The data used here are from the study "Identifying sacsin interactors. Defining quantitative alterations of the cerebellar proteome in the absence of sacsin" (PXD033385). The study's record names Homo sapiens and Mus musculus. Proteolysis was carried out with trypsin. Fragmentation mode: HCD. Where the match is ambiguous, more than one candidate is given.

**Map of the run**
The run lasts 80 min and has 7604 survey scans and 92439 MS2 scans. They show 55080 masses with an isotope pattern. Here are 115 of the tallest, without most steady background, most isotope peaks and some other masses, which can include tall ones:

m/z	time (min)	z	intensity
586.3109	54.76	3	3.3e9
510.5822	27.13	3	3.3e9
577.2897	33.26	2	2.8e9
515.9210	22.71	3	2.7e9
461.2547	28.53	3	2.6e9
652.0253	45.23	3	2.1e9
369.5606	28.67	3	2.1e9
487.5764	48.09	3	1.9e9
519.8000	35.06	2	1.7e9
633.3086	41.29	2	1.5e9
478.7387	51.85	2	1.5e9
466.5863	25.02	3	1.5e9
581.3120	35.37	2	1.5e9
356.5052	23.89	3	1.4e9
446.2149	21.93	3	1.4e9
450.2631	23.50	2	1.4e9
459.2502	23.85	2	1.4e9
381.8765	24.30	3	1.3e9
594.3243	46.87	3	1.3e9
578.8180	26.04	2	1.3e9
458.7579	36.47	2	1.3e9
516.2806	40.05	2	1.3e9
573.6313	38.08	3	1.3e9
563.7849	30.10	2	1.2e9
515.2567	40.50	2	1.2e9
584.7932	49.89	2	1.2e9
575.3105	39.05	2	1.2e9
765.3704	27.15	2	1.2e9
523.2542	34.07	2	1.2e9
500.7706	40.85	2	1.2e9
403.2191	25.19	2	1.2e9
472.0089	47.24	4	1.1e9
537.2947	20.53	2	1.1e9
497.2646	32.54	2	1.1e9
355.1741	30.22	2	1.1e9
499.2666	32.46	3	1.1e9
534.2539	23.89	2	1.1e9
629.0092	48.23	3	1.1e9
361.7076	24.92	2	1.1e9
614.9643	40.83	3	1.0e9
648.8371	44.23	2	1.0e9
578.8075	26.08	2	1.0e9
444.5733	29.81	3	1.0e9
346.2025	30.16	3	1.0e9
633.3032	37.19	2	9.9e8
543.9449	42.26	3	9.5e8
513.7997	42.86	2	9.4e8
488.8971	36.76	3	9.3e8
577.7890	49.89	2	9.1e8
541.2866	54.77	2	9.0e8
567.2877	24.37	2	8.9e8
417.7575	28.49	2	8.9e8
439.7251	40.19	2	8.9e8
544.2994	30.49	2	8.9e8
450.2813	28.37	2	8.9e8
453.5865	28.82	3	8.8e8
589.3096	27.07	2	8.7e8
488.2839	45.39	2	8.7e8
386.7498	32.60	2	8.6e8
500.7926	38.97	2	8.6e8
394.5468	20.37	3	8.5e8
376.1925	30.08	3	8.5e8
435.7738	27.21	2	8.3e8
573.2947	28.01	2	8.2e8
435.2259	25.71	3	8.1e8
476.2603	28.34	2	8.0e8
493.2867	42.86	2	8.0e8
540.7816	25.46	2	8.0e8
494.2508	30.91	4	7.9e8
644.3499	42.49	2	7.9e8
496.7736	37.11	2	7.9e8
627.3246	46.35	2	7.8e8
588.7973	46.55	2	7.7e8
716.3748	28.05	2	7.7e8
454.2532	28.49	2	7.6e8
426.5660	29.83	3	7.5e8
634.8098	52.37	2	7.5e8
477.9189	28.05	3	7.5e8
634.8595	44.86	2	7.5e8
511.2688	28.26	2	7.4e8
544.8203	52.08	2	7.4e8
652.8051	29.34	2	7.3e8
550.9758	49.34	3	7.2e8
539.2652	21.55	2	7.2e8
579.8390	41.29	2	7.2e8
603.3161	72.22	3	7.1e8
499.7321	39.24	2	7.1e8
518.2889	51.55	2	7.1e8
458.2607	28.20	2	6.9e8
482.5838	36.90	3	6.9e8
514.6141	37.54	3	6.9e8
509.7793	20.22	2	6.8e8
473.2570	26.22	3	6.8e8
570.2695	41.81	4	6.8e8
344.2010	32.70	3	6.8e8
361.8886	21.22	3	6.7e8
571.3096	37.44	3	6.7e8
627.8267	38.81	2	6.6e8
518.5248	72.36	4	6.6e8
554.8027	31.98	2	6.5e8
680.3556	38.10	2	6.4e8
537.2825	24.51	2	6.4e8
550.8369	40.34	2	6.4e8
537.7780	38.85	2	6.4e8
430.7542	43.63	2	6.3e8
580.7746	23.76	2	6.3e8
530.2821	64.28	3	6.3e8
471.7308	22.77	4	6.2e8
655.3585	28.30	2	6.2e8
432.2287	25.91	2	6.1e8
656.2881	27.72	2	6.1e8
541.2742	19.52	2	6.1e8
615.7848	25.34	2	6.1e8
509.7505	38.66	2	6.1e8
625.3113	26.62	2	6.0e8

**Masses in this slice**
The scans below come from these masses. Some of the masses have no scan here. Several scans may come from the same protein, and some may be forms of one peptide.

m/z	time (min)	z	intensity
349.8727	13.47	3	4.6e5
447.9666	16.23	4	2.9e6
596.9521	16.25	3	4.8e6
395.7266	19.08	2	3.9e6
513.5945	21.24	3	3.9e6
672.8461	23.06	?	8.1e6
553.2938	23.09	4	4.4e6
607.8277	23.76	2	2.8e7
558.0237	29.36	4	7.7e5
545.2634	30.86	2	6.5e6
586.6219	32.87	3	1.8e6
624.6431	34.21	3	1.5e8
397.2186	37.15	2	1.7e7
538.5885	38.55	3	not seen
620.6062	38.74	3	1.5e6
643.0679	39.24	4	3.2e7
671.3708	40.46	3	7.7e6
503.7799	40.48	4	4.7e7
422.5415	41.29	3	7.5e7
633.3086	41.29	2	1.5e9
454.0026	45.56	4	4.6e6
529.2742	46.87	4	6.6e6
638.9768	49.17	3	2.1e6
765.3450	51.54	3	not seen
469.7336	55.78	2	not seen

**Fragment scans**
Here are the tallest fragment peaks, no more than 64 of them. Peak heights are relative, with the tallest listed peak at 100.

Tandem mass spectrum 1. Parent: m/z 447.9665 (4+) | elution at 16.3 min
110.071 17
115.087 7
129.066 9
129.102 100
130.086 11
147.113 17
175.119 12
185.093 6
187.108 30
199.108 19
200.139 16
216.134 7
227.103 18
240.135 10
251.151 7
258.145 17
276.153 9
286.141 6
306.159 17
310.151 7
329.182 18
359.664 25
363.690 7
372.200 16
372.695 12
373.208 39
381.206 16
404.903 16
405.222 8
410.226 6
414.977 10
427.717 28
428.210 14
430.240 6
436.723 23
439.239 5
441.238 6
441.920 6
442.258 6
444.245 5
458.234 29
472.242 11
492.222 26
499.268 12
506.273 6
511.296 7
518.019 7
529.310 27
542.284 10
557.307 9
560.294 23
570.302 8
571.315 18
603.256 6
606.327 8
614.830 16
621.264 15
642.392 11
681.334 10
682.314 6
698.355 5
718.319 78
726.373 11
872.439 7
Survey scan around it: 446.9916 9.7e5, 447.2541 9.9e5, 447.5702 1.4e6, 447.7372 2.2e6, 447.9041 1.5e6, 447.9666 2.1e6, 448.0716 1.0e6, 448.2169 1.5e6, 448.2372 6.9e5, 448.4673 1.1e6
Peaks accounted for:
- imm H, 110.07
- y1, 175.12
- b2, 251.15
- int(TPS), 286.14
- y2, 306.16
- int(HAT), 310.15
- y6++, 359.66
- b7-H2O++, 363.69
- b7++, 372.70
- b8-H2O++, 427.72
- b8-NH3++, 428.21
- b8++, 436.72
- b4-H2O, 441.24
- b9++, 472.24
- y4, 492.22
- b5-H2O, 542.28
- b5, 560.29
- y5-H2O, 603.26
- y5, 621.26
- y6, 718.32
- b7-H2O, 726.37
- b8, 872.44
Interpretation: IHHATPSQAQPEGEMR, secure
Protein: Coiled-coil domain-containing protein 92 (Ccdc92, Q8VDN4)

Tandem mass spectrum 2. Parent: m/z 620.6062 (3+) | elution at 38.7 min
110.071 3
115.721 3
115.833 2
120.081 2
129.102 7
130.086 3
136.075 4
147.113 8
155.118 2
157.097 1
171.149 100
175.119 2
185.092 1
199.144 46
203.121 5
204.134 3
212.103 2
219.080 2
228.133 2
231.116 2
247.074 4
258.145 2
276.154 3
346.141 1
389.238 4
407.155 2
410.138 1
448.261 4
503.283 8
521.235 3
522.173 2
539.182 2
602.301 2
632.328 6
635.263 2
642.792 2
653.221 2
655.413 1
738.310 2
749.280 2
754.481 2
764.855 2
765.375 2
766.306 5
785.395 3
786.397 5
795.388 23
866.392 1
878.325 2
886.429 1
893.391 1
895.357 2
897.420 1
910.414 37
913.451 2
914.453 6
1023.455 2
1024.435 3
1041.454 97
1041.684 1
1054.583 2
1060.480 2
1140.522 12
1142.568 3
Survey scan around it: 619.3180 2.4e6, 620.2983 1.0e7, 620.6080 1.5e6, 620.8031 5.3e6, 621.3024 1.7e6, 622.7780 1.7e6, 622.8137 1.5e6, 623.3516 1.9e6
Peaks accounted for:
- imm H, 110.07
- imm F, 120.08
- y1-H2O, 129.10
- y1-NH3, 130.09
- y1, 147.11
- y11++, 642.79
- y13++, 764.86
- y7, 886.43
- y9, 1060.48
Interpretation: ESDPFHSSSSDDFFKK, probable
Protein: Epidermal growth factor receptor substrate 15-like 1 (Eps15l1, Q60902)
Likely also present: VVMDYENLEK, 2+, precursor 620.30. Ions: b2 199.14, y2 276.15, y3 389.24, y4 503.28, y5 632.33, y6 795.39, y7 910.41, y8 1041.45, y9 1140.52

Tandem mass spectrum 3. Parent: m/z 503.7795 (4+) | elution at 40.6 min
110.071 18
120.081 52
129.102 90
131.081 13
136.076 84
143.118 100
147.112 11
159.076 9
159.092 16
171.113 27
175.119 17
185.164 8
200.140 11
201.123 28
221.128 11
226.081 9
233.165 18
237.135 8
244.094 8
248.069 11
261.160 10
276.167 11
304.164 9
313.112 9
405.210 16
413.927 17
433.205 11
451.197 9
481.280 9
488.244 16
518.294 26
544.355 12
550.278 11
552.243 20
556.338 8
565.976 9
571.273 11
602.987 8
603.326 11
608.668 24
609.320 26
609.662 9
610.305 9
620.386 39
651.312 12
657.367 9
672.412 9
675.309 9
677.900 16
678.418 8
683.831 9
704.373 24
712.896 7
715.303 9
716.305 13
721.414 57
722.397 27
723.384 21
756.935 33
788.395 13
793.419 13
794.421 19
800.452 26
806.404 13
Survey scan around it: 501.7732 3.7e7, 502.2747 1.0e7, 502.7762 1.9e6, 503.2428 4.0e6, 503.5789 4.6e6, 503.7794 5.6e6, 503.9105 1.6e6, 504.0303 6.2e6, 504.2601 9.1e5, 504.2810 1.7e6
Peaks accounted for:
- y1-H2O, 129.10
- a2, 143.12
- y1, 147.11
- b2, 171.11
- y3-NH3++, 200.14
- y10+++, 413.93
- y12+++, 481.28
- y4, 544.36
- b11++, 550.28
- y10++, 620.39
- y5, 672.41
- y11++, 677.90
- y12-NH3++, 712.90
- y12++, 721.41
- y13++, 756.94
- y14++, 800.45
Interpretation: GLQNSASDLRGQLQQLRK, secure
Protein: a variant or close relative of SRC kinase signaling inhibitor 1 (Srcin1, Q9QWI6)
Likely also present: DIVHSGLAYTM(+15.99)ER, 3+, precursor 503.24. Ions: y1 175.12, y2 304.16, y3 451.20, y4 552.24, y5 715.30, b8 793.42

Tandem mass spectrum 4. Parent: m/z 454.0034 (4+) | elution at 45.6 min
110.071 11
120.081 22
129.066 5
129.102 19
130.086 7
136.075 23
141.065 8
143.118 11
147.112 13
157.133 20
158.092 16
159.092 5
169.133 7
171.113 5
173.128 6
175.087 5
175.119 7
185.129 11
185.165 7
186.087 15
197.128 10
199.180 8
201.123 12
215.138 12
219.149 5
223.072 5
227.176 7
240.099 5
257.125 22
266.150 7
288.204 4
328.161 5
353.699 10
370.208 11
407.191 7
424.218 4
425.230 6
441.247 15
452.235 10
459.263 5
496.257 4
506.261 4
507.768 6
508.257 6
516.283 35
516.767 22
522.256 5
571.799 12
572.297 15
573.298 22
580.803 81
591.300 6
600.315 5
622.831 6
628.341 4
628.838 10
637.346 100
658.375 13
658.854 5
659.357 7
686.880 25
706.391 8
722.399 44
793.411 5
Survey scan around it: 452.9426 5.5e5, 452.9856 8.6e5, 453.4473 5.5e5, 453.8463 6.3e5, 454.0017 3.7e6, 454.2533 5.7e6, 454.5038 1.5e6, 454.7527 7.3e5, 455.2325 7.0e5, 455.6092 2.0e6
Peaks accounted for:
- y1-H2O, 129.10
- y1-NH3, 130.09
- int(AV-CO), 143.12
- y1, 147.11
- int(AI-CO), 157.13
- a2, 158.09
- int(AV), 171.11
- int(TV-CO), 173.13
- int(AI), 185.13
- b2, 186.09
- int(TV), 201.12
- b3-NH3, 240.10
- b3, 257.13
- b4, 370.21
- b5-NH3, 424.22
- y10+++, 425.23
- b5, 441.25
- y7++, 459.26
- y8-NH3++, 507.77
- y8++, 516.28
- y9-H2O++, 571.80
- y9-H2O++ 13C, 572.30
- y9++, 580.80
- y10-H2O++, 628.34
- y10-NH3++, 628.84
- y10++, 637.35
- y11++, 686.88
- y12++, 722.40
Interpretation: NAAIAVLENTVREREK, secure
Protein: Coiled-coil domain-containing protein 92 (Ccdc92, Q8VDN4)

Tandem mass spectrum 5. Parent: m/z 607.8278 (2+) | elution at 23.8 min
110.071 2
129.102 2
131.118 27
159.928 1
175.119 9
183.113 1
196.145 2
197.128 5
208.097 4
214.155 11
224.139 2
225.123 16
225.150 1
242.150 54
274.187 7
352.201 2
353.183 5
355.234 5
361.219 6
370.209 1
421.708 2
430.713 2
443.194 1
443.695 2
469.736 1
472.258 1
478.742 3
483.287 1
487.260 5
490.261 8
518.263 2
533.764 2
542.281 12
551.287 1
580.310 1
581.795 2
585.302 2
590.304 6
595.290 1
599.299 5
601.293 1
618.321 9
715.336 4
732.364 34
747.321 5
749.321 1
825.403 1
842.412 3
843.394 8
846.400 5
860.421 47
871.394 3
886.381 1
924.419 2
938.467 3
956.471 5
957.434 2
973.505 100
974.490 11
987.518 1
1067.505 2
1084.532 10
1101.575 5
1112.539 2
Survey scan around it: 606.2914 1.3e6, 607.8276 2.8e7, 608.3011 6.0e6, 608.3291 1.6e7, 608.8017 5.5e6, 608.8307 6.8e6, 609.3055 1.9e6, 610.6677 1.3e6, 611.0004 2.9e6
Peaks accounted for:
- y1, 175.12
- a2, 214.16
- b2-H2O, 224.14
- b2-NH3, 225.12
- b2, 242.15
- y2, 274.19
- b3, 355.23
- y3, 361.22
- int(QLQ), 370.21
- y7-H2O++, 421.71
- y7++, 430.71
- y8-NH3++, 478.74
- b4, 483.29
- y8++, 487.26
- y4, 490.26
- y9-H2O++, 542.28
- y9++, 551.29
- b5-NH3, 580.31
- y5-NH3, 601.29
- y5, 618.32
- y6-NH3, 715.34
- y6, 732.36
- y7-H2O, 842.41
- y7-NH3, 843.39
- y7, 860.42
- y8-NH3, 956.47
- y8, 973.51
- y9-NH3, 1084.53
- y9, 1101.58
Interpretation: LQLQNQESVR, secure
Protein: a variant or close relative of SRC kinase signaling inhibitor 1 (Srcin1, Q9QWI6)

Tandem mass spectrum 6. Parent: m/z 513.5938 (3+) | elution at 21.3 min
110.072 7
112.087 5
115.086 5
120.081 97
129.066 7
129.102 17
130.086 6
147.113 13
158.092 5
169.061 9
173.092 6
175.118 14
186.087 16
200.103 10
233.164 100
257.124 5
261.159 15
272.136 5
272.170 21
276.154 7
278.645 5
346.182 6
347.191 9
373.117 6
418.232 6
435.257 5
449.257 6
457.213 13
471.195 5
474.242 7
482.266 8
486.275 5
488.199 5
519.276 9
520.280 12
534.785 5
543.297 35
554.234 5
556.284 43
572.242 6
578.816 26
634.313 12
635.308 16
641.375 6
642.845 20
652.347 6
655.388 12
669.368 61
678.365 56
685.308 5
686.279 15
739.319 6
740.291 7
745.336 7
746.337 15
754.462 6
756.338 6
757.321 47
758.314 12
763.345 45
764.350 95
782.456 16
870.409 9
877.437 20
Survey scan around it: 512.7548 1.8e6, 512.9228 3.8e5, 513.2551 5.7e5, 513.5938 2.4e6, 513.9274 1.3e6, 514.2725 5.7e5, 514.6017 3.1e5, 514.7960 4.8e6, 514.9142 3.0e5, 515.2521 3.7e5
Peaks accounted for:
- imm R-NH3, 112.09
- y1-NH3, 158.09
- y1, 175.12
- y2-NH3, 272.14
- b5++, 278.65
- y3, 346.18
- y4-NH3, 457.21
- y4, 474.24
- b5, 556.28
- y5-NH3, 572.24
- a6, 641.38
- b6-NH3, 652.35
- b6, 669.37
- y6, 686.28
- y7-H2O, 739.32
- y7-NH3, 740.29
- a7, 754.46
- y7, 757.32
- b7, 782.46
- y8, 870.41
Interpretation: NGRVEIIAN(-17.03)DQGNR, uncertain; or NGRVEIIANDQ(-17.03)GNR, outside chance
The fragments leave the site open.
Protein: Endoplasmic reticulum chaperone BiP (Hspa5, P20029), if the peptide is right

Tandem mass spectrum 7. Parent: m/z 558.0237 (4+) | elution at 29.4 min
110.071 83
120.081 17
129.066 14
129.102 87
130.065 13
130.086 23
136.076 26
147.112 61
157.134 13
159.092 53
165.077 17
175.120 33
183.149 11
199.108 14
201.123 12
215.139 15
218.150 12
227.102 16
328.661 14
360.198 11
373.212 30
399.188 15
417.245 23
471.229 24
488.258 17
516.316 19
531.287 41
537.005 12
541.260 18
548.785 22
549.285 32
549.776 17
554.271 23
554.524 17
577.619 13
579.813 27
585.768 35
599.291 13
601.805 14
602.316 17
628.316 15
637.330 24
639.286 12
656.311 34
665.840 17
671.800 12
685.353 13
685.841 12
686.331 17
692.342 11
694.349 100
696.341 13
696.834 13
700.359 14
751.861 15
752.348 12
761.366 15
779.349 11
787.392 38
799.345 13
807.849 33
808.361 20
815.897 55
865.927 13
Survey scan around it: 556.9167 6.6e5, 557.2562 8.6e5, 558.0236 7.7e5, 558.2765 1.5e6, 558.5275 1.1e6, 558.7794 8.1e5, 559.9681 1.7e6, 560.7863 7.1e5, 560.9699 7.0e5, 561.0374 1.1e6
Peaks accounted for:
- imm W, 159.09
- y1, 175.12
- b6++, 328.66
- y3, 417.25
- b4, 471.23
- y4, 516.32
- y10++, 579.81
- b5, 599.29
- y11-H2O++, 628.32
- y11++, 637.33
- b6-NH3, 639.29
- b6, 656.31
- y12-H2O++, 685.35
- y12-NH3++, 685.84
- y12++, 694.35
- y13++, 787.39
- b14-NH3++, 799.35
- b14++, 807.85
- y14++, 815.90
Interpretation: RGEQQGWNDNRGTDVVLER, secure
Protein: Intracellular hyaluronan-binding protein 4 (Habp4, Q9JKS5)

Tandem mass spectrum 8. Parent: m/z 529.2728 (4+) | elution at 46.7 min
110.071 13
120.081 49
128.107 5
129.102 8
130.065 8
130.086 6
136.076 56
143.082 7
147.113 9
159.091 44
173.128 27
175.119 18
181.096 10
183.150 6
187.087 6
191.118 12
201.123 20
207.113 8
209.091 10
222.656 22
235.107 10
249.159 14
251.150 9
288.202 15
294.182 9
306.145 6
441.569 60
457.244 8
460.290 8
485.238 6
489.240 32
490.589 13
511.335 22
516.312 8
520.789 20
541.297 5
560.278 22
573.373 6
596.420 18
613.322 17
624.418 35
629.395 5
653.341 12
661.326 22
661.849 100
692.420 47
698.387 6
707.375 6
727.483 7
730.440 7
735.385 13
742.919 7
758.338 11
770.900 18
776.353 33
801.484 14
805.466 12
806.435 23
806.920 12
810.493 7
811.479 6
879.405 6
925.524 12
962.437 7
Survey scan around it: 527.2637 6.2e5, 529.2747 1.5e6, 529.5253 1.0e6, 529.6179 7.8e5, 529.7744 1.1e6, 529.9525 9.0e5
Peaks accounted for:
- imm H, 110.07
- imm F, 120.08
- imm Y, 136.08
- int(AA), 143.08
- y1, 175.12
- int(YA-CO), 207.11
- b2-H2O, 209.09
- y3++, 222.66
- int(YA), 235.11
- int(HL), 251.15
- int(YAA), 306.15
- y12+++, 441.57
- b4-H2O, 485.24
- y13+++, 490.59
- y9++, 541.30
- y11++, 613.32
- y12-NH3++, 653.34
- y12++, 661.85
- y13++, 735.39
- y14++, 770.90
Interpretation: EPLYAAFPGSHLTNGDLRR, probable
Protein: SRC kinase signaling inhibitor 1 (Srcin1, Q9QWI6)

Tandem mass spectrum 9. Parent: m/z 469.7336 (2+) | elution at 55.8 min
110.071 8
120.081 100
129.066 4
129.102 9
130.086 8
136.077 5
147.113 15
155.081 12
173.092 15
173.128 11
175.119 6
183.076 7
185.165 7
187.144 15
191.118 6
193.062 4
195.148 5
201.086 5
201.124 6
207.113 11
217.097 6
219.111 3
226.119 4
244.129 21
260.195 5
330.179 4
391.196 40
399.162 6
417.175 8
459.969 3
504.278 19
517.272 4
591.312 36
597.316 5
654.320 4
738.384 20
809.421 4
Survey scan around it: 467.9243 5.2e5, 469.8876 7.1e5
Peaks accounted for:
- imm F, 120.08
- y1-H2O, 129.10
- y1-NH3, 130.09
- y1, 147.11
- a2, 173.09
- int(SL-CO), 173.13
- b2-H2O, 183.08
- int(AF-CO), 191.12
- b2, 201.09
- int(SL), 201.12
- int(AF), 219.11
- y2-H2O, 226.12
- y2, 244.13
- y3, 391.20
- b4-H2O, 417.18
- y4, 504.28
- y5, 591.31
- y6, 738.38
- y7, 809.42
Interpretation: EAFSLFD(-18.01)K, probable
Protein: Calmodulin-1 (Calm1, P0DP26) (or a close relative)

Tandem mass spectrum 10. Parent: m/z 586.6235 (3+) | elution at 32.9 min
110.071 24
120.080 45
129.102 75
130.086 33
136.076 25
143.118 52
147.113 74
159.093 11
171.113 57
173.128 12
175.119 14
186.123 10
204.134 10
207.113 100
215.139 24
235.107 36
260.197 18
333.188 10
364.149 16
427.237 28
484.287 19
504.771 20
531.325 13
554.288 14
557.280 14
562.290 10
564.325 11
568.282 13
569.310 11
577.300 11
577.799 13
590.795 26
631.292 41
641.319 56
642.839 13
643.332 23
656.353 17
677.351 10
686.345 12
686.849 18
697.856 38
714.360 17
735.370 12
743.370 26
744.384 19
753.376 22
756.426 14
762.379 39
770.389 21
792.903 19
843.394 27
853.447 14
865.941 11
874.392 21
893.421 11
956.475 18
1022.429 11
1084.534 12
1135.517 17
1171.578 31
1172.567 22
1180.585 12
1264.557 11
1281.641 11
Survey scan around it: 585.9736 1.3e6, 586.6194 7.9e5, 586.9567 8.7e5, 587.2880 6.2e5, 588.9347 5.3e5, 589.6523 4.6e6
Peaks accounted for:
- imm F, 120.08
- y1-H2O, 129.10
- y1-NH3, 130.09
- y1, 147.11
- a2, 207.11
- b2, 235.11
- y2, 260.20
- b3, 364.15
- y9++, 504.77
- y10++, 562.29
- y11++, 590.80
- y12++, 641.32
- y13++, 697.86
- y14-H2O++, 753.38
- y14++, 762.38
- y11, 1180.59
- y12, 1281.64
Interpretation: SFELTGDSSSRTTELK, secure
Protein: Coiled-coil domain-containing protein 92 (Ccdc92, Q8VDN4)

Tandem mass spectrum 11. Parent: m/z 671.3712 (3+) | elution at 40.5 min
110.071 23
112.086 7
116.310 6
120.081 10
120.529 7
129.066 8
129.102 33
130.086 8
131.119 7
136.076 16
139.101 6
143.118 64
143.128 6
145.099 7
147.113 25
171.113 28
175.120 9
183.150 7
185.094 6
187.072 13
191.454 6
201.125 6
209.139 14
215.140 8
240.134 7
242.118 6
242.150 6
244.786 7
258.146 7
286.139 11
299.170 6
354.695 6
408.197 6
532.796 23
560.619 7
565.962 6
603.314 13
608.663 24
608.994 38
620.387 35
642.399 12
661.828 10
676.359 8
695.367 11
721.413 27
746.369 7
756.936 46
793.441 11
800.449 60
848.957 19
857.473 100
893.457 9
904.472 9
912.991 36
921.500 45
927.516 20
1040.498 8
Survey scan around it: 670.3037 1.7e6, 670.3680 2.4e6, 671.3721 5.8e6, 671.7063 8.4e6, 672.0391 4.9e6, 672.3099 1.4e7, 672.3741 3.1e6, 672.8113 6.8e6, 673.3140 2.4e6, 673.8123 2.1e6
Same neutral mass as scan 3, at another charge and at about the same time. Recurring here: that scan's b2, y1, y10++, y12++, y13++ and y14++.
Peaks accounted for:
- imm R-NH3, 112.09
- y1-H2O, 129.10
- y1-NH3, 130.09
- a2, 143.12
- y1, 147.11
- b2, 171.11
- int(LQ), 242.15
- b3, 299.17
- y10++, 620.39
- y12++, 721.41
- y13++, 756.94
- y14++, 800.45
- y15-NH3++, 848.96
- y15++, 857.47
- y16-NH3++, 912.99
- y16++, 921.50
Interpretation: GLQNSASDLRGQLQQLRK, probable
Protein: a variant or close relative of SRC kinase signaling inhibitor 1 (Srcin1, Q9QWI6)

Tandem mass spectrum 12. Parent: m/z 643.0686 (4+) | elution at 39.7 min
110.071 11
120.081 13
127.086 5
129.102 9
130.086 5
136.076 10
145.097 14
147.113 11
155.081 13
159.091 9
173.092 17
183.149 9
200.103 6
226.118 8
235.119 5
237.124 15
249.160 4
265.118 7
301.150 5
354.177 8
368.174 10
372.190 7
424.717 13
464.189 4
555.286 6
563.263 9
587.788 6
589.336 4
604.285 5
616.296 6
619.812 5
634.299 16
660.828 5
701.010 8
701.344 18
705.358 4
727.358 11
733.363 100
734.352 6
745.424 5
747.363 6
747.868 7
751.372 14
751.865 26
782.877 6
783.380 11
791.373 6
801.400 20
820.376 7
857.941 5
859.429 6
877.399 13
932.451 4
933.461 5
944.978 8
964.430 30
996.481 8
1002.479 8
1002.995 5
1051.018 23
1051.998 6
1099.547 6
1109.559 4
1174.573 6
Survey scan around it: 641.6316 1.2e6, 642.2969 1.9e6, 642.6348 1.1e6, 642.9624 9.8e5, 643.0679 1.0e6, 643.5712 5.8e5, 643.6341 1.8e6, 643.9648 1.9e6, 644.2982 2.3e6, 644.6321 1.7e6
Peaks accounted for:
- imm H, 110.07
- y1-H2O, 129.10
- y1-NH3, 130.09
- imm Y, 136.08
- a2, 145.10
- y1, 147.11
- b2-H2O, 155.08
- b2, 173.09
- int(AGA), 200.10
- b3-H2O, 226.12
- int(TY-CO), 237.12
- int(TY), 265.12
- b4, 301.15
- b5-H2O, 354.18
- b5, 372.19
- y9++, 555.29
- y5, 616.30
- y10++, 619.81
- y18+++, 701.01
- y11++, 701.34
- b21+++, 727.36
- y19+++, 733.36
- y12++, 751.87
- y13++, 801.40
- y14++, 857.94
- y7, 859.43
- y16++, 944.98
- y8, 996.48
- y17++, 1002.48
- y18++, 1051.02
- y19++, 1099.55
- y9, 1109.56
Interpretation: ATAGAPPDSSLVTYELHSRPEQDK, secure
Protein: Dynactin subunit 2 (Dctn2, Q99KJ8)

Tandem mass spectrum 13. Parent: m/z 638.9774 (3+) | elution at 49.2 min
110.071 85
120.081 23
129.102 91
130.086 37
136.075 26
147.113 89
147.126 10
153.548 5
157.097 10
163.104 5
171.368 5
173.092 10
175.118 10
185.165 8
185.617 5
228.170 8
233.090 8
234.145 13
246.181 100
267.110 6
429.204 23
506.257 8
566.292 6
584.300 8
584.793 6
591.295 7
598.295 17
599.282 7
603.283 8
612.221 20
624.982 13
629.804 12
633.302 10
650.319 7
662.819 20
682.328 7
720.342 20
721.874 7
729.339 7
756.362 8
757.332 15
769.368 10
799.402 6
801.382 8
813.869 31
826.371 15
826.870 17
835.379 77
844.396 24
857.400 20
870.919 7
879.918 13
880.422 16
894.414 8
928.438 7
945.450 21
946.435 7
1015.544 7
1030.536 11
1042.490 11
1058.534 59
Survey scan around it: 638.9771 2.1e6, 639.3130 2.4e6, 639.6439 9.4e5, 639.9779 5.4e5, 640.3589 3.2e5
Peaks accounted for:
- imm H, 110.07
- a1, 129.10
- y1-NH3, 130.09
- y1, 147.11
- b1, 157.10
- y2-H2O, 228.17
- y2, 246.18
- int(HE), 267.11
- y7++, 429.20
- y5, 591.30
- b10++, 598.30
- p-NH3+++, 633.30
- b11++, 662.82
- y6, 720.34
- y12++, 729.34
- b14-H2O++, 826.37
- b14-NH3++, 826.87
- b14++, 835.38
- b7, 844.40
- y7, 857.40
- y15-H2O++, 870.92
- y15++, 879.92
- y15++ 13C, 880.42
- b8, 945.45
- a9, 1030.54
- b9, 1058.53
Interpretation: (+43.01)-LGLMRDDTLHETEDVK, probable
Protein: Cytochrome b-c1 complex subunit 7 (Uqcrb, Q9D855)

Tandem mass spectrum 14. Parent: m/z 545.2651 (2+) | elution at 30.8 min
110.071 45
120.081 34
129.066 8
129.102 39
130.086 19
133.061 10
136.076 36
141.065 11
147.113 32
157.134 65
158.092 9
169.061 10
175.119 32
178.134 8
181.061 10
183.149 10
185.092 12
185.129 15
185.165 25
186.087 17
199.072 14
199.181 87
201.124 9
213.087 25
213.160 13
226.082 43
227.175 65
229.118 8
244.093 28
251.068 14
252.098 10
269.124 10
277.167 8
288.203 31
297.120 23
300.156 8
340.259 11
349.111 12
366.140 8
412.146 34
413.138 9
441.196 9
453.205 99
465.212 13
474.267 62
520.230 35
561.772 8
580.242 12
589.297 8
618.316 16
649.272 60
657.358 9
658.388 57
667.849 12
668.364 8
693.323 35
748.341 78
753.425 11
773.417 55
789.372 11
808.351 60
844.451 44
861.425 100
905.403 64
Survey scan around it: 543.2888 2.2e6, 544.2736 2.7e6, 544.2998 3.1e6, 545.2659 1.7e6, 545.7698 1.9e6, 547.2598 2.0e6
Peaks accounted for:
- y1-H2O, 129.10
- y1-NH3, 130.09
- y1, 147.11
- a2, 157.13
- b2, 185.13
- int(PDLD), 441.20
- y8++, 453.21
- y4, 465.21
- y5, 580.24
- y6, 693.32
- y7, 808.35
- y8, 905.40
Interpretation: AIPDLDC(+57.02)ASK, secure
Protein: SRC kinase signaling inhibitor 1 (Srcin1, Q9QWI6)
Likely also present: LIIVEGC(+57.02)QR, 2+, precursor 544.30. Ions: y1 175.12, b2 227.18, b3 340.26, y4 520.23, y5 649.27, y6 748.34, y7 861.43

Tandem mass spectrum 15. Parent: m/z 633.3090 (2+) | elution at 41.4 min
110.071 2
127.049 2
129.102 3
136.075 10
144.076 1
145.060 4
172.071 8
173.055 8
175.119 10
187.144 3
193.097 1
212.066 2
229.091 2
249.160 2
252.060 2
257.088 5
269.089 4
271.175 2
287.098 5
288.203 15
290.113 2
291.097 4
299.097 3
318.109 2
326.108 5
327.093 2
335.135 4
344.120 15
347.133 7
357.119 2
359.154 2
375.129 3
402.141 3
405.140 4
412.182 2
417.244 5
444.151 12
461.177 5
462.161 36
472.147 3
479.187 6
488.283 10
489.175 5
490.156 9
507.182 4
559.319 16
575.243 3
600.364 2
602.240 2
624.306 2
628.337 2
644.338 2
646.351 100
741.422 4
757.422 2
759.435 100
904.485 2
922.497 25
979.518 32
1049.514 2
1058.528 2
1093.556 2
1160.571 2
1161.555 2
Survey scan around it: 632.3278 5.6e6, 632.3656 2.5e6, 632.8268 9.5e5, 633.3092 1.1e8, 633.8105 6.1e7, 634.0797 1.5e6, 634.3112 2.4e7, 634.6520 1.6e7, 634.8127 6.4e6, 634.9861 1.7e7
Peaks accounted for:
- imm Y, 136.08
- int(GN-CO), 144.08
- a2, 145.06
- int(GN), 172.07
- b2, 173.06
- y1, 175.12
- int(GNG), 229.09
- b3-H2O, 269.09
- y2-NH3, 271.18
- b3, 287.10
- y2, 288.20
- b4-H2O, 326.11
- b4-NH3, 327.09
- int(NGY), 335.14
- b4, 344.12
- int(SAAE), 359.15
- y3, 417.24
- a5, 479.19
- y4, 488.28
- b5-H2O, 489.18
- b5-NH3, 490.16
- b5, 507.18
- y5, 559.32
- p-H2O++, 624.31
- y6-H2O, 628.34
- y6, 646.35
- y7-H2O, 741.42
- y7, 759.44
- y8-H2O, 904.49
- y8, 922.50
- y9, 979.52
- y10, 1093.56
Interpretation: DGNGYISAAELR, secure
Protein: Calmodulin-1 (Calm1, P0DP26)

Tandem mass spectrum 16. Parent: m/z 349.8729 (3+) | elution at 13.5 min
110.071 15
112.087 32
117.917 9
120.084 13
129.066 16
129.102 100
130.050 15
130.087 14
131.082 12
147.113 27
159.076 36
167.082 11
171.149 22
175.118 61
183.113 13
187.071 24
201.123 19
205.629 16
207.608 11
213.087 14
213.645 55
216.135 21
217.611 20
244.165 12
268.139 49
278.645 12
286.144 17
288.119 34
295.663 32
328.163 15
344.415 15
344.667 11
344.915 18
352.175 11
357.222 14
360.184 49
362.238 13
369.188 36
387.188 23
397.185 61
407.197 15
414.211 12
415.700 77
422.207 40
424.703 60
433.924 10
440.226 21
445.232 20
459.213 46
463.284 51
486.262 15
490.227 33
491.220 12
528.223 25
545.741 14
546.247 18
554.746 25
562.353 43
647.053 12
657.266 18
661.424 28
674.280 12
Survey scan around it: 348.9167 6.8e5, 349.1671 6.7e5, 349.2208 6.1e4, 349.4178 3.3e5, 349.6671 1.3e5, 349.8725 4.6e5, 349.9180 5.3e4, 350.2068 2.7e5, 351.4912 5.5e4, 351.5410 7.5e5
Peaks accounted for:
- y1-H2O, 129.10
- y1-NH3, 130.09
- a2, 131.08
- y1, 147.11
- b2, 159.08
- b3, 288.12
- y3, 362.24
- b4, 387.19
- y4, 463.28
- b5, 486.26
- y5, 562.35
- y6, 661.42
Interpretation: TGEVVVTSKK, secure
Protein: SRC kinase signaling inhibitor 1 (Srcin1, Q9QWI6)

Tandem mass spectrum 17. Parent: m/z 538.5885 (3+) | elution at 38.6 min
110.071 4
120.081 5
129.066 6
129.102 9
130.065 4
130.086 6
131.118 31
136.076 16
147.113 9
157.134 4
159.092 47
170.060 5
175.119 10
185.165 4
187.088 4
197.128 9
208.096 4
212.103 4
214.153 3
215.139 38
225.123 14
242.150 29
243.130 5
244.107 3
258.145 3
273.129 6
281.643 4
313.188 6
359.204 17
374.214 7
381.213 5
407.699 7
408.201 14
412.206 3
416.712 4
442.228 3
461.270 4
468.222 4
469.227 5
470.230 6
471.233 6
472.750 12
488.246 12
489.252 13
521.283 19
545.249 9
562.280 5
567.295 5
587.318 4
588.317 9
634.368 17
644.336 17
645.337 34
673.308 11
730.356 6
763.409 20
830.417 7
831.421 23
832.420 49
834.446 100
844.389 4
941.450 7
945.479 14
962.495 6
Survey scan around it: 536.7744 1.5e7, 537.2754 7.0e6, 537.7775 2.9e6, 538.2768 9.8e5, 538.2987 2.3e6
Peaks accounted for:
- imm F, 120.08
- y1-H2O, 129.10
- y1-NH3, 130.09
- imm Y, 136.08
- y1, 147.11
- imm W, 159.09
- b4++, 273.13
- y3, 381.21
- y7++, 471.23
- b4, 545.25
- y4, 567.30
- b5, 673.31
- y5, 730.36
- y7, 941.45
Interpretation: MREQQPNYWSFK, secure
Protein: a variant or close relative of SRC kinase signaling inhibitor 1 (Srcin1, Q9QWI6)
Likely also present: LQAEIFQAR, 2+, precursor 538.30. Ions: y1 175.12, b2 242.15, b3 313.19, y3 374.21, b4 442.23, y4 521.28, y5 634.37, y6 763.41, y7 834.45

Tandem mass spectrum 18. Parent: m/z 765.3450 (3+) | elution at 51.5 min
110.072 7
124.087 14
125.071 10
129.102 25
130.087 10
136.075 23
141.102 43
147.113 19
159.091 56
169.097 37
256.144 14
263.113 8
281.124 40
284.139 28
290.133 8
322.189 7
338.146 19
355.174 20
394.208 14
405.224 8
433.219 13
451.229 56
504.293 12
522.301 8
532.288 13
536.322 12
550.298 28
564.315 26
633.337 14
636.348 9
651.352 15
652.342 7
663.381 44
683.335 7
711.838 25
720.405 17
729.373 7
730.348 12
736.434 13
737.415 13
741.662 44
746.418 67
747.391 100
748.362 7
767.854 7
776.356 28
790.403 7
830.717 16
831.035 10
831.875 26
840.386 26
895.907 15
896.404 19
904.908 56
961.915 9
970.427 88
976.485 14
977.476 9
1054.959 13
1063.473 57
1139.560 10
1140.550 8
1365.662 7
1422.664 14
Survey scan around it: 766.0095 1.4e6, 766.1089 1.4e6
Peaks accounted for:
- y1-H2O, 129.10
- y1-NH3, 130.09
- imm Y, 136.08
- a2, 141.10
- y1, 147.11
- imm W, 159.09
- b2, 169.10
- int(PW-CO), 256.14
- int(PW), 284.14
- b3, 355.17
- y11++, 711.84
- y17+++, 741.66
- y12++, 776.36
- y6, 790.40
- y13-NH3++, 831.88
- y13++, 840.39
- y14-H2O++, 895.91
- y14-NH3++, 896.40
- y14++, 904.91
- y15-NH3++, 961.92
- y15++, 970.43
- y7, 976.49
- y16-NH3++, 1054.96
- y16++, 1063.47
- y8, 1139.56
- y11, 1422.66
Interpretation: APWMEQEGPEYWERETQK, secure
Protein: H-2 class I histocompatibility antigen, D-B alpha chain (H2-D1, P01899)

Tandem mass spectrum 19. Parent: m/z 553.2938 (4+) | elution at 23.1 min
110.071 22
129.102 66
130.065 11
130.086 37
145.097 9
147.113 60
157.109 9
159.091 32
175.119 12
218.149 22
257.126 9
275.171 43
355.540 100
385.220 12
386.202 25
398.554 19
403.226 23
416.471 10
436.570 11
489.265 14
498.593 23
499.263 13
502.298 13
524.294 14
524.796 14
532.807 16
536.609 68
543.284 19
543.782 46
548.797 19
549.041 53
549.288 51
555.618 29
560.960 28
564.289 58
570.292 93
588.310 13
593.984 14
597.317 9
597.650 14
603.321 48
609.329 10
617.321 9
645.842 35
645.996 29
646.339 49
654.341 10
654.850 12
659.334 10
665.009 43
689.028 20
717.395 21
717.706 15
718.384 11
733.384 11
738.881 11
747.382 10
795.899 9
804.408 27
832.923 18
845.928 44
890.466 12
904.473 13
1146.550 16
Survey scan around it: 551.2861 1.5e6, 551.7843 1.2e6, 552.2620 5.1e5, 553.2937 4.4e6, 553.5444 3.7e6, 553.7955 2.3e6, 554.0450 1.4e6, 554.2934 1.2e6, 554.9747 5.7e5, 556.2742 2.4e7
Peaks accounted for:
- y1-H2O, 129.10
- y1-NH3, 130.09
- y1, 147.11
- b2++, 157.11
- imm W, 159.09
- y2, 218.15
- int(QGA), 257.13
- y3, 275.17
- b9+++, 355.54
- y4-H2O, 385.22
- y4-NH3, 386.20
- b10+++, 398.55
- y4, 403.23
- b12+++, 436.57
- b13+++, 498.59
- int(QRVD), 499.26
- y5, 502.30
- b9-NH3++, 524.29
- b9-NH3++ 13C, 524.80
- b9++, 532.81
- b14+++, 536.61
- p-H2O++++, 548.80
- p-NH3++++, 549.04
- p-NH3++++ 13C, 549.29
- b15+++, 570.29
- b10++, 597.32
- b16+++, 603.32
- b11-NH3++, 617.32
- b12-NH3++, 645.84
- b17+++, 646.00
- b12-NH3++ 13C, 646.34
- b12++, 654.34
- b18+++, 665.01
- y7, 717.40
- b13-NH3++, 738.88
- b13++, 747.38
- b14-NH3++, 795.90
- b14++, 804.41
- b15-H2O++, 845.93
- b16++, 904.47
- y11, 1146.55
Interpretation: RRPGVQRVDEGGWNTVQGAK, secure
Protein: Eukaryotic translation initiation factor 4 gamma 3 (Eif4g3, Q80XI3)

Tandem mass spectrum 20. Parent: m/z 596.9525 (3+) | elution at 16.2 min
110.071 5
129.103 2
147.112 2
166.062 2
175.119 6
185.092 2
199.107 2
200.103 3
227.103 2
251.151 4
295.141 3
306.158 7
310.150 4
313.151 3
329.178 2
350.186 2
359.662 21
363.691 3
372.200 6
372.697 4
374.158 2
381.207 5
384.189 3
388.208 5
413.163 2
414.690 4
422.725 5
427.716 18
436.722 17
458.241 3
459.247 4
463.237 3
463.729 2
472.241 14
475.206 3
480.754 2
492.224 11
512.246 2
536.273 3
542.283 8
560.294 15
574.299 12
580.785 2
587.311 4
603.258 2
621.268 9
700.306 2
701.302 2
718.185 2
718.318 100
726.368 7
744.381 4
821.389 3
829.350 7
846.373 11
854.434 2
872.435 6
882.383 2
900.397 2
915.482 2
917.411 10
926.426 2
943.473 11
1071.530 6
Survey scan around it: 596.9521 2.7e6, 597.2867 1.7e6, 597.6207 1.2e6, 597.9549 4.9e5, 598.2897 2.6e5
The same neutral mass as scan 1, in a different charge state and at about the same time. The peaks in common include that scan's b8++, b9++, y1, y2, y4, y5, y6 and y6++.
Peaks accounted for:
- imm H, 110.07
- y1, 175.12
- int(PS), 185.09
- int(TP), 199.11
- int(QA), 200.10
- int(PE), 227.10
- b2, 251.15
- int(PSQ-H2O), 295.14
- y2, 306.16
- int(HAT), 310.15
- int(PSQ), 313.15
- b6++, 329.18
- y6++, 359.66
- b7-H2O++, 363.69
- b7++, 372.70
- int(PSQA), 384.19
- b3, 388.21
- int(PEGE), 413.16
- y7-H2O++, 414.69
- b8-H2O++, 427.72
- b8++, 436.72
- b4, 459.25
- b9-H2O++, 463.24
- b9-NH3++, 463.73
- b9++, 472.24
- y4-NH3, 475.21
- y4, 492.22
- int(PSQAQ), 512.25
- b10++, 536.27
- b5-H2O, 542.28
- b5, 560.29
- y5-H2O, 603.26
- y5, 621.27
- y6-H2O, 700.31
- y6-NH3, 701.30
- y6, 718.32
- b7-H2O, 726.37
- b7, 744.38
- y7-NH3, 829.35
- y7, 846.37
- b8-H2O, 854.43
- b8, 872.44
- y8-NH3, 900.40
- a9, 915.48
- y8, 917.41
- b9, 943.47
- b10, 1071.53
Interpretation: IHHATPSQAQPEGEMR, secure
Protein: Coiled-coil domain-containing protein 92 (Ccdc92, Q8VDN4)

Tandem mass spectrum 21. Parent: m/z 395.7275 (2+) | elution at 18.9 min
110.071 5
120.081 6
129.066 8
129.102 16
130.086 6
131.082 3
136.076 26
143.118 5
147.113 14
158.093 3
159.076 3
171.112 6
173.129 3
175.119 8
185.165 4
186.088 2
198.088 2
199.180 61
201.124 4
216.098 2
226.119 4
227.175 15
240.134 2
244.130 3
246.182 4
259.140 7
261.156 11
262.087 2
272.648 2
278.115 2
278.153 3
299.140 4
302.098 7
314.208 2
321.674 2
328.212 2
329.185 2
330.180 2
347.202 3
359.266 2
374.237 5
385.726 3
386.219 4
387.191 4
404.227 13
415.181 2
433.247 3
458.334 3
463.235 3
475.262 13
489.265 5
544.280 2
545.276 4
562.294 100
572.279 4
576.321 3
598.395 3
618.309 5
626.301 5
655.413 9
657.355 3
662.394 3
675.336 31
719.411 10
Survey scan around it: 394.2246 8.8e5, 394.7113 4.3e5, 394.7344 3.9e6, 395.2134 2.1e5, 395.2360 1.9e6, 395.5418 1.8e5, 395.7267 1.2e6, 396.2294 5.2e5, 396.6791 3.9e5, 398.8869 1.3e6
Peaks accounted for:
- b2, 129.07
- y1-H2O, 129.10
- y1-NH3, 130.09
- y1, 147.11
- a3, 158.09
- b3, 186.09
- y2, 246.18
- y3, 359.27
- y4, 458.33
- b6, 545.28
- y6-CH4SO, 598.40
- y7-CH4SO, 655.41
- y6, 662.39
- y7, 719.41
Interpretation: AGGM(+15.99)VLVK, probable
Protein: SRC kinase signaling inhibitor 1 (Srcin1, Q9QWI6)

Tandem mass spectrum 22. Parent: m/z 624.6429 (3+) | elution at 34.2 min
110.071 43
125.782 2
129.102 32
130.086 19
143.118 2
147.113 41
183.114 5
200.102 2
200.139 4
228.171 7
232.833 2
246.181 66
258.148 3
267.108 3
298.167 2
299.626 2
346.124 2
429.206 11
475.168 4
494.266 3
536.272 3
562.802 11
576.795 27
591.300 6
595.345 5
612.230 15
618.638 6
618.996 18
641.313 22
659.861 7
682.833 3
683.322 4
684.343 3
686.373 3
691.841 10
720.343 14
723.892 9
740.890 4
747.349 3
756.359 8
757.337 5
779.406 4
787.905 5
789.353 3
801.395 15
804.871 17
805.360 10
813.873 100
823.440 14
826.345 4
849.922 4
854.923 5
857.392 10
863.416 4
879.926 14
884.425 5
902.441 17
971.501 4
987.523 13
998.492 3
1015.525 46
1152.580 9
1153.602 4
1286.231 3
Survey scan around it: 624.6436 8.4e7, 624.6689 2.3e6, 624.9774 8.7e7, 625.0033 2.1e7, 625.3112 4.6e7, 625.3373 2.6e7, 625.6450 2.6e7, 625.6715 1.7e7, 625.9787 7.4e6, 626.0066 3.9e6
Compared with scan 13, this peptide measures about 43.00 Da lighter. Shared peaks include that scan's y1, y2, y5, y6, y7, y7++ and y15++. Moved by the same mass, divided by the ion's charge: that scan's b7 to 801.40, b8 to 902.44, b9 to 1015.53, b10++ to 576.80, b11++ to 641.31.
Peaks accounted for:
- imm H, 110.07
- y1-H2O, 129.10
- y1-NH3, 130.09
- a2, 143.12
- y1, 147.11
- y2-H2O, 228.17
- y2, 246.18
- int(HE), 267.11
- int(TED), 346.12
- y7++, 429.21
- int(ETED), 475.17
- y9++, 536.27
- b10++, 576.80
- y5, 591.30
- p-H2O+++, 618.64
- b11++, 641.31
- b12-H2O++, 682.83
- b12-NH3++, 683.32
- b6, 686.37
- b12++, 691.84
- y6, 720.34
- b13-H2O++, 747.35
- b13++, 756.36
- b7, 801.40
- b14-H2O++, 804.87
- b14-NH3++, 805.36
- b14++, 813.87
- y7, 857.39
- b15++, 863.42
- y15++, 879.93
- b8-H2O, 884.43
- b8, 902.44
- b9-NH3, 998.49
- b9, 1015.53
- b10, 1152.58
Interpretation: LGLMRDDTLHETEDVK, secure
Protein: Cytochrome b-c1 complex subunit 7 (Uqcrb, Q9D855)

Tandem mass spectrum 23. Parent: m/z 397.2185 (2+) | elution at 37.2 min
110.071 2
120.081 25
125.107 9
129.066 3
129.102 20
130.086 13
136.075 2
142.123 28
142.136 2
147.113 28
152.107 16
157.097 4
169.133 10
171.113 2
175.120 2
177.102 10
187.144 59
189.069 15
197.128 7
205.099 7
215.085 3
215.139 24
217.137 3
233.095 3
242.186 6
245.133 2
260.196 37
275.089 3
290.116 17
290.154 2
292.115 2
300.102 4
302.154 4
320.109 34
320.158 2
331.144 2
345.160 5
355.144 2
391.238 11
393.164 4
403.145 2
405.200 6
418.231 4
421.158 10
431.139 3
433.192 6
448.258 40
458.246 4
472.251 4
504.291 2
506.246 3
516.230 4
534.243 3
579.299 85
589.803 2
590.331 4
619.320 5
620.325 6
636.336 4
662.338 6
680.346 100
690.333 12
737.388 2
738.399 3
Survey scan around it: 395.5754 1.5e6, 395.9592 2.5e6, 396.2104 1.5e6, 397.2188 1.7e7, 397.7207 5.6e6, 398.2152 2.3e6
Peaks accounted for:
- y1-H2O, 129.10
- y1-NH3, 130.09
- y1, 147.11
- a2, 187.14
- int(MG), 189.07
- b2-H2O, 197.13
- int(TM-CO), 205.10
- int(TM-H2O), 215.09
- b2, 215.14
- int(ML-CO), 217.14
- int(TM), 233.10
- y2-H2O, 242.19
- int(ML), 245.13
- y2, 260.20
- int(TMG), 290.12
- y5++, 290.15
- int(GML), 302.15
- int(MGM), 320.11
- y3, 391.24
- int(TMGM), 421.16
- int(MGML), 433.19
- y4, 448.26
- a5, 506.25
- b5-H2O, 516.23
- b5, 534.24
- y5, 579.30
- y6-H2O, 662.34
- y6, 680.35
Interpretation: LTMGMLK, secure
Protein: SRC kinase signaling inhibitor 1 (Srcin1, Q9QWI6)

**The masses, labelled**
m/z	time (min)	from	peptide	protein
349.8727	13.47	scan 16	TGEVVVTSKK	Srcin1
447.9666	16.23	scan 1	IHHATPSQAQPEGEMR	Ccdc92
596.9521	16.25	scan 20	IHHATPSQAQPEGEMR	Ccdc92
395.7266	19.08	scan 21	AGGM(+15.99)VLVK	Srcin1
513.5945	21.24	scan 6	NGRVEIIAN(-17.03)DQGNR (only a guess)	Hspa5, if the peptide is right
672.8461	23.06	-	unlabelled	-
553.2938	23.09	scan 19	RRPGVQRVDEGGWNTVQGAK	Eif4g3
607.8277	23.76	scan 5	LQLQNQESVR	a variant or close relative of Srcin1
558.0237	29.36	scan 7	RGEQQGWNDNRGTDVVLER	Habp4
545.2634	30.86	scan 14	AIPDLDC(+57.02)ASK	Srcin1
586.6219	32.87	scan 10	SFELTGDSSSRTTELK	Ccdc92
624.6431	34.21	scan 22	LGLMRDDTLHETEDVK	Uqcrb
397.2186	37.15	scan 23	LTMGMLK	Srcin1
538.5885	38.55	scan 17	MREQQPNYWSFK	a variant or close relative of Srcin1
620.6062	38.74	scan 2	ESDPFHSSSSDDFFKK	Eps15l1
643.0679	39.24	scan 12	ATAGAPPDSSLVTYELHSRPEQDK	Dctn2
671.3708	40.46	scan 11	GLQNSASDLRGQLQQLRK	a variant or close relative of Srcin1
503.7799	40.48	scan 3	GLQNSASDLRGQLQQLRK	a variant or close relative of Srcin1
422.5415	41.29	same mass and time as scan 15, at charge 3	DGNGYISAAELR	Calm1
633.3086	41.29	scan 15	DGNGYISAAELR	Calm1
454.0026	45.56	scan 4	NAAIAVLENTVREREK	Ccdc92
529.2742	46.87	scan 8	EPLYAAFPGSHLTNGDLRR	Srcin1
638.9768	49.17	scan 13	(+43.01)-LGLMRDDTLHETEDVK	Uqcrb
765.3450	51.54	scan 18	APWMEQEGPEYWERETQK	H2-D1
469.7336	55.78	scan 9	EAFSLFD(-18.01)K	Calm1 (or a close relative)

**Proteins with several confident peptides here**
- Scans 1, 4, 10 and 20: 3 peptides of Coiled-coil domain-containing protein 92 (Ccdc92, Q8VDN4). These scans cover residues 53-68, 96-111 and 278-293 of its 314 residues.
- Scans 3, 5, 8, 11, 14, 16, 17, 21 and 23: 8 peptides of SRC kinase signaling inhibitor 1 (Srcin1, Q9QWI6) or of its close relatives.
- Scans 9 and 15: 2 peptides of Calmodulin-1 (Calm1, P0DP26). These scans cover residues 15-22 and 96-107 of its 149 residues. 1 of the peptides could also come from a close relative.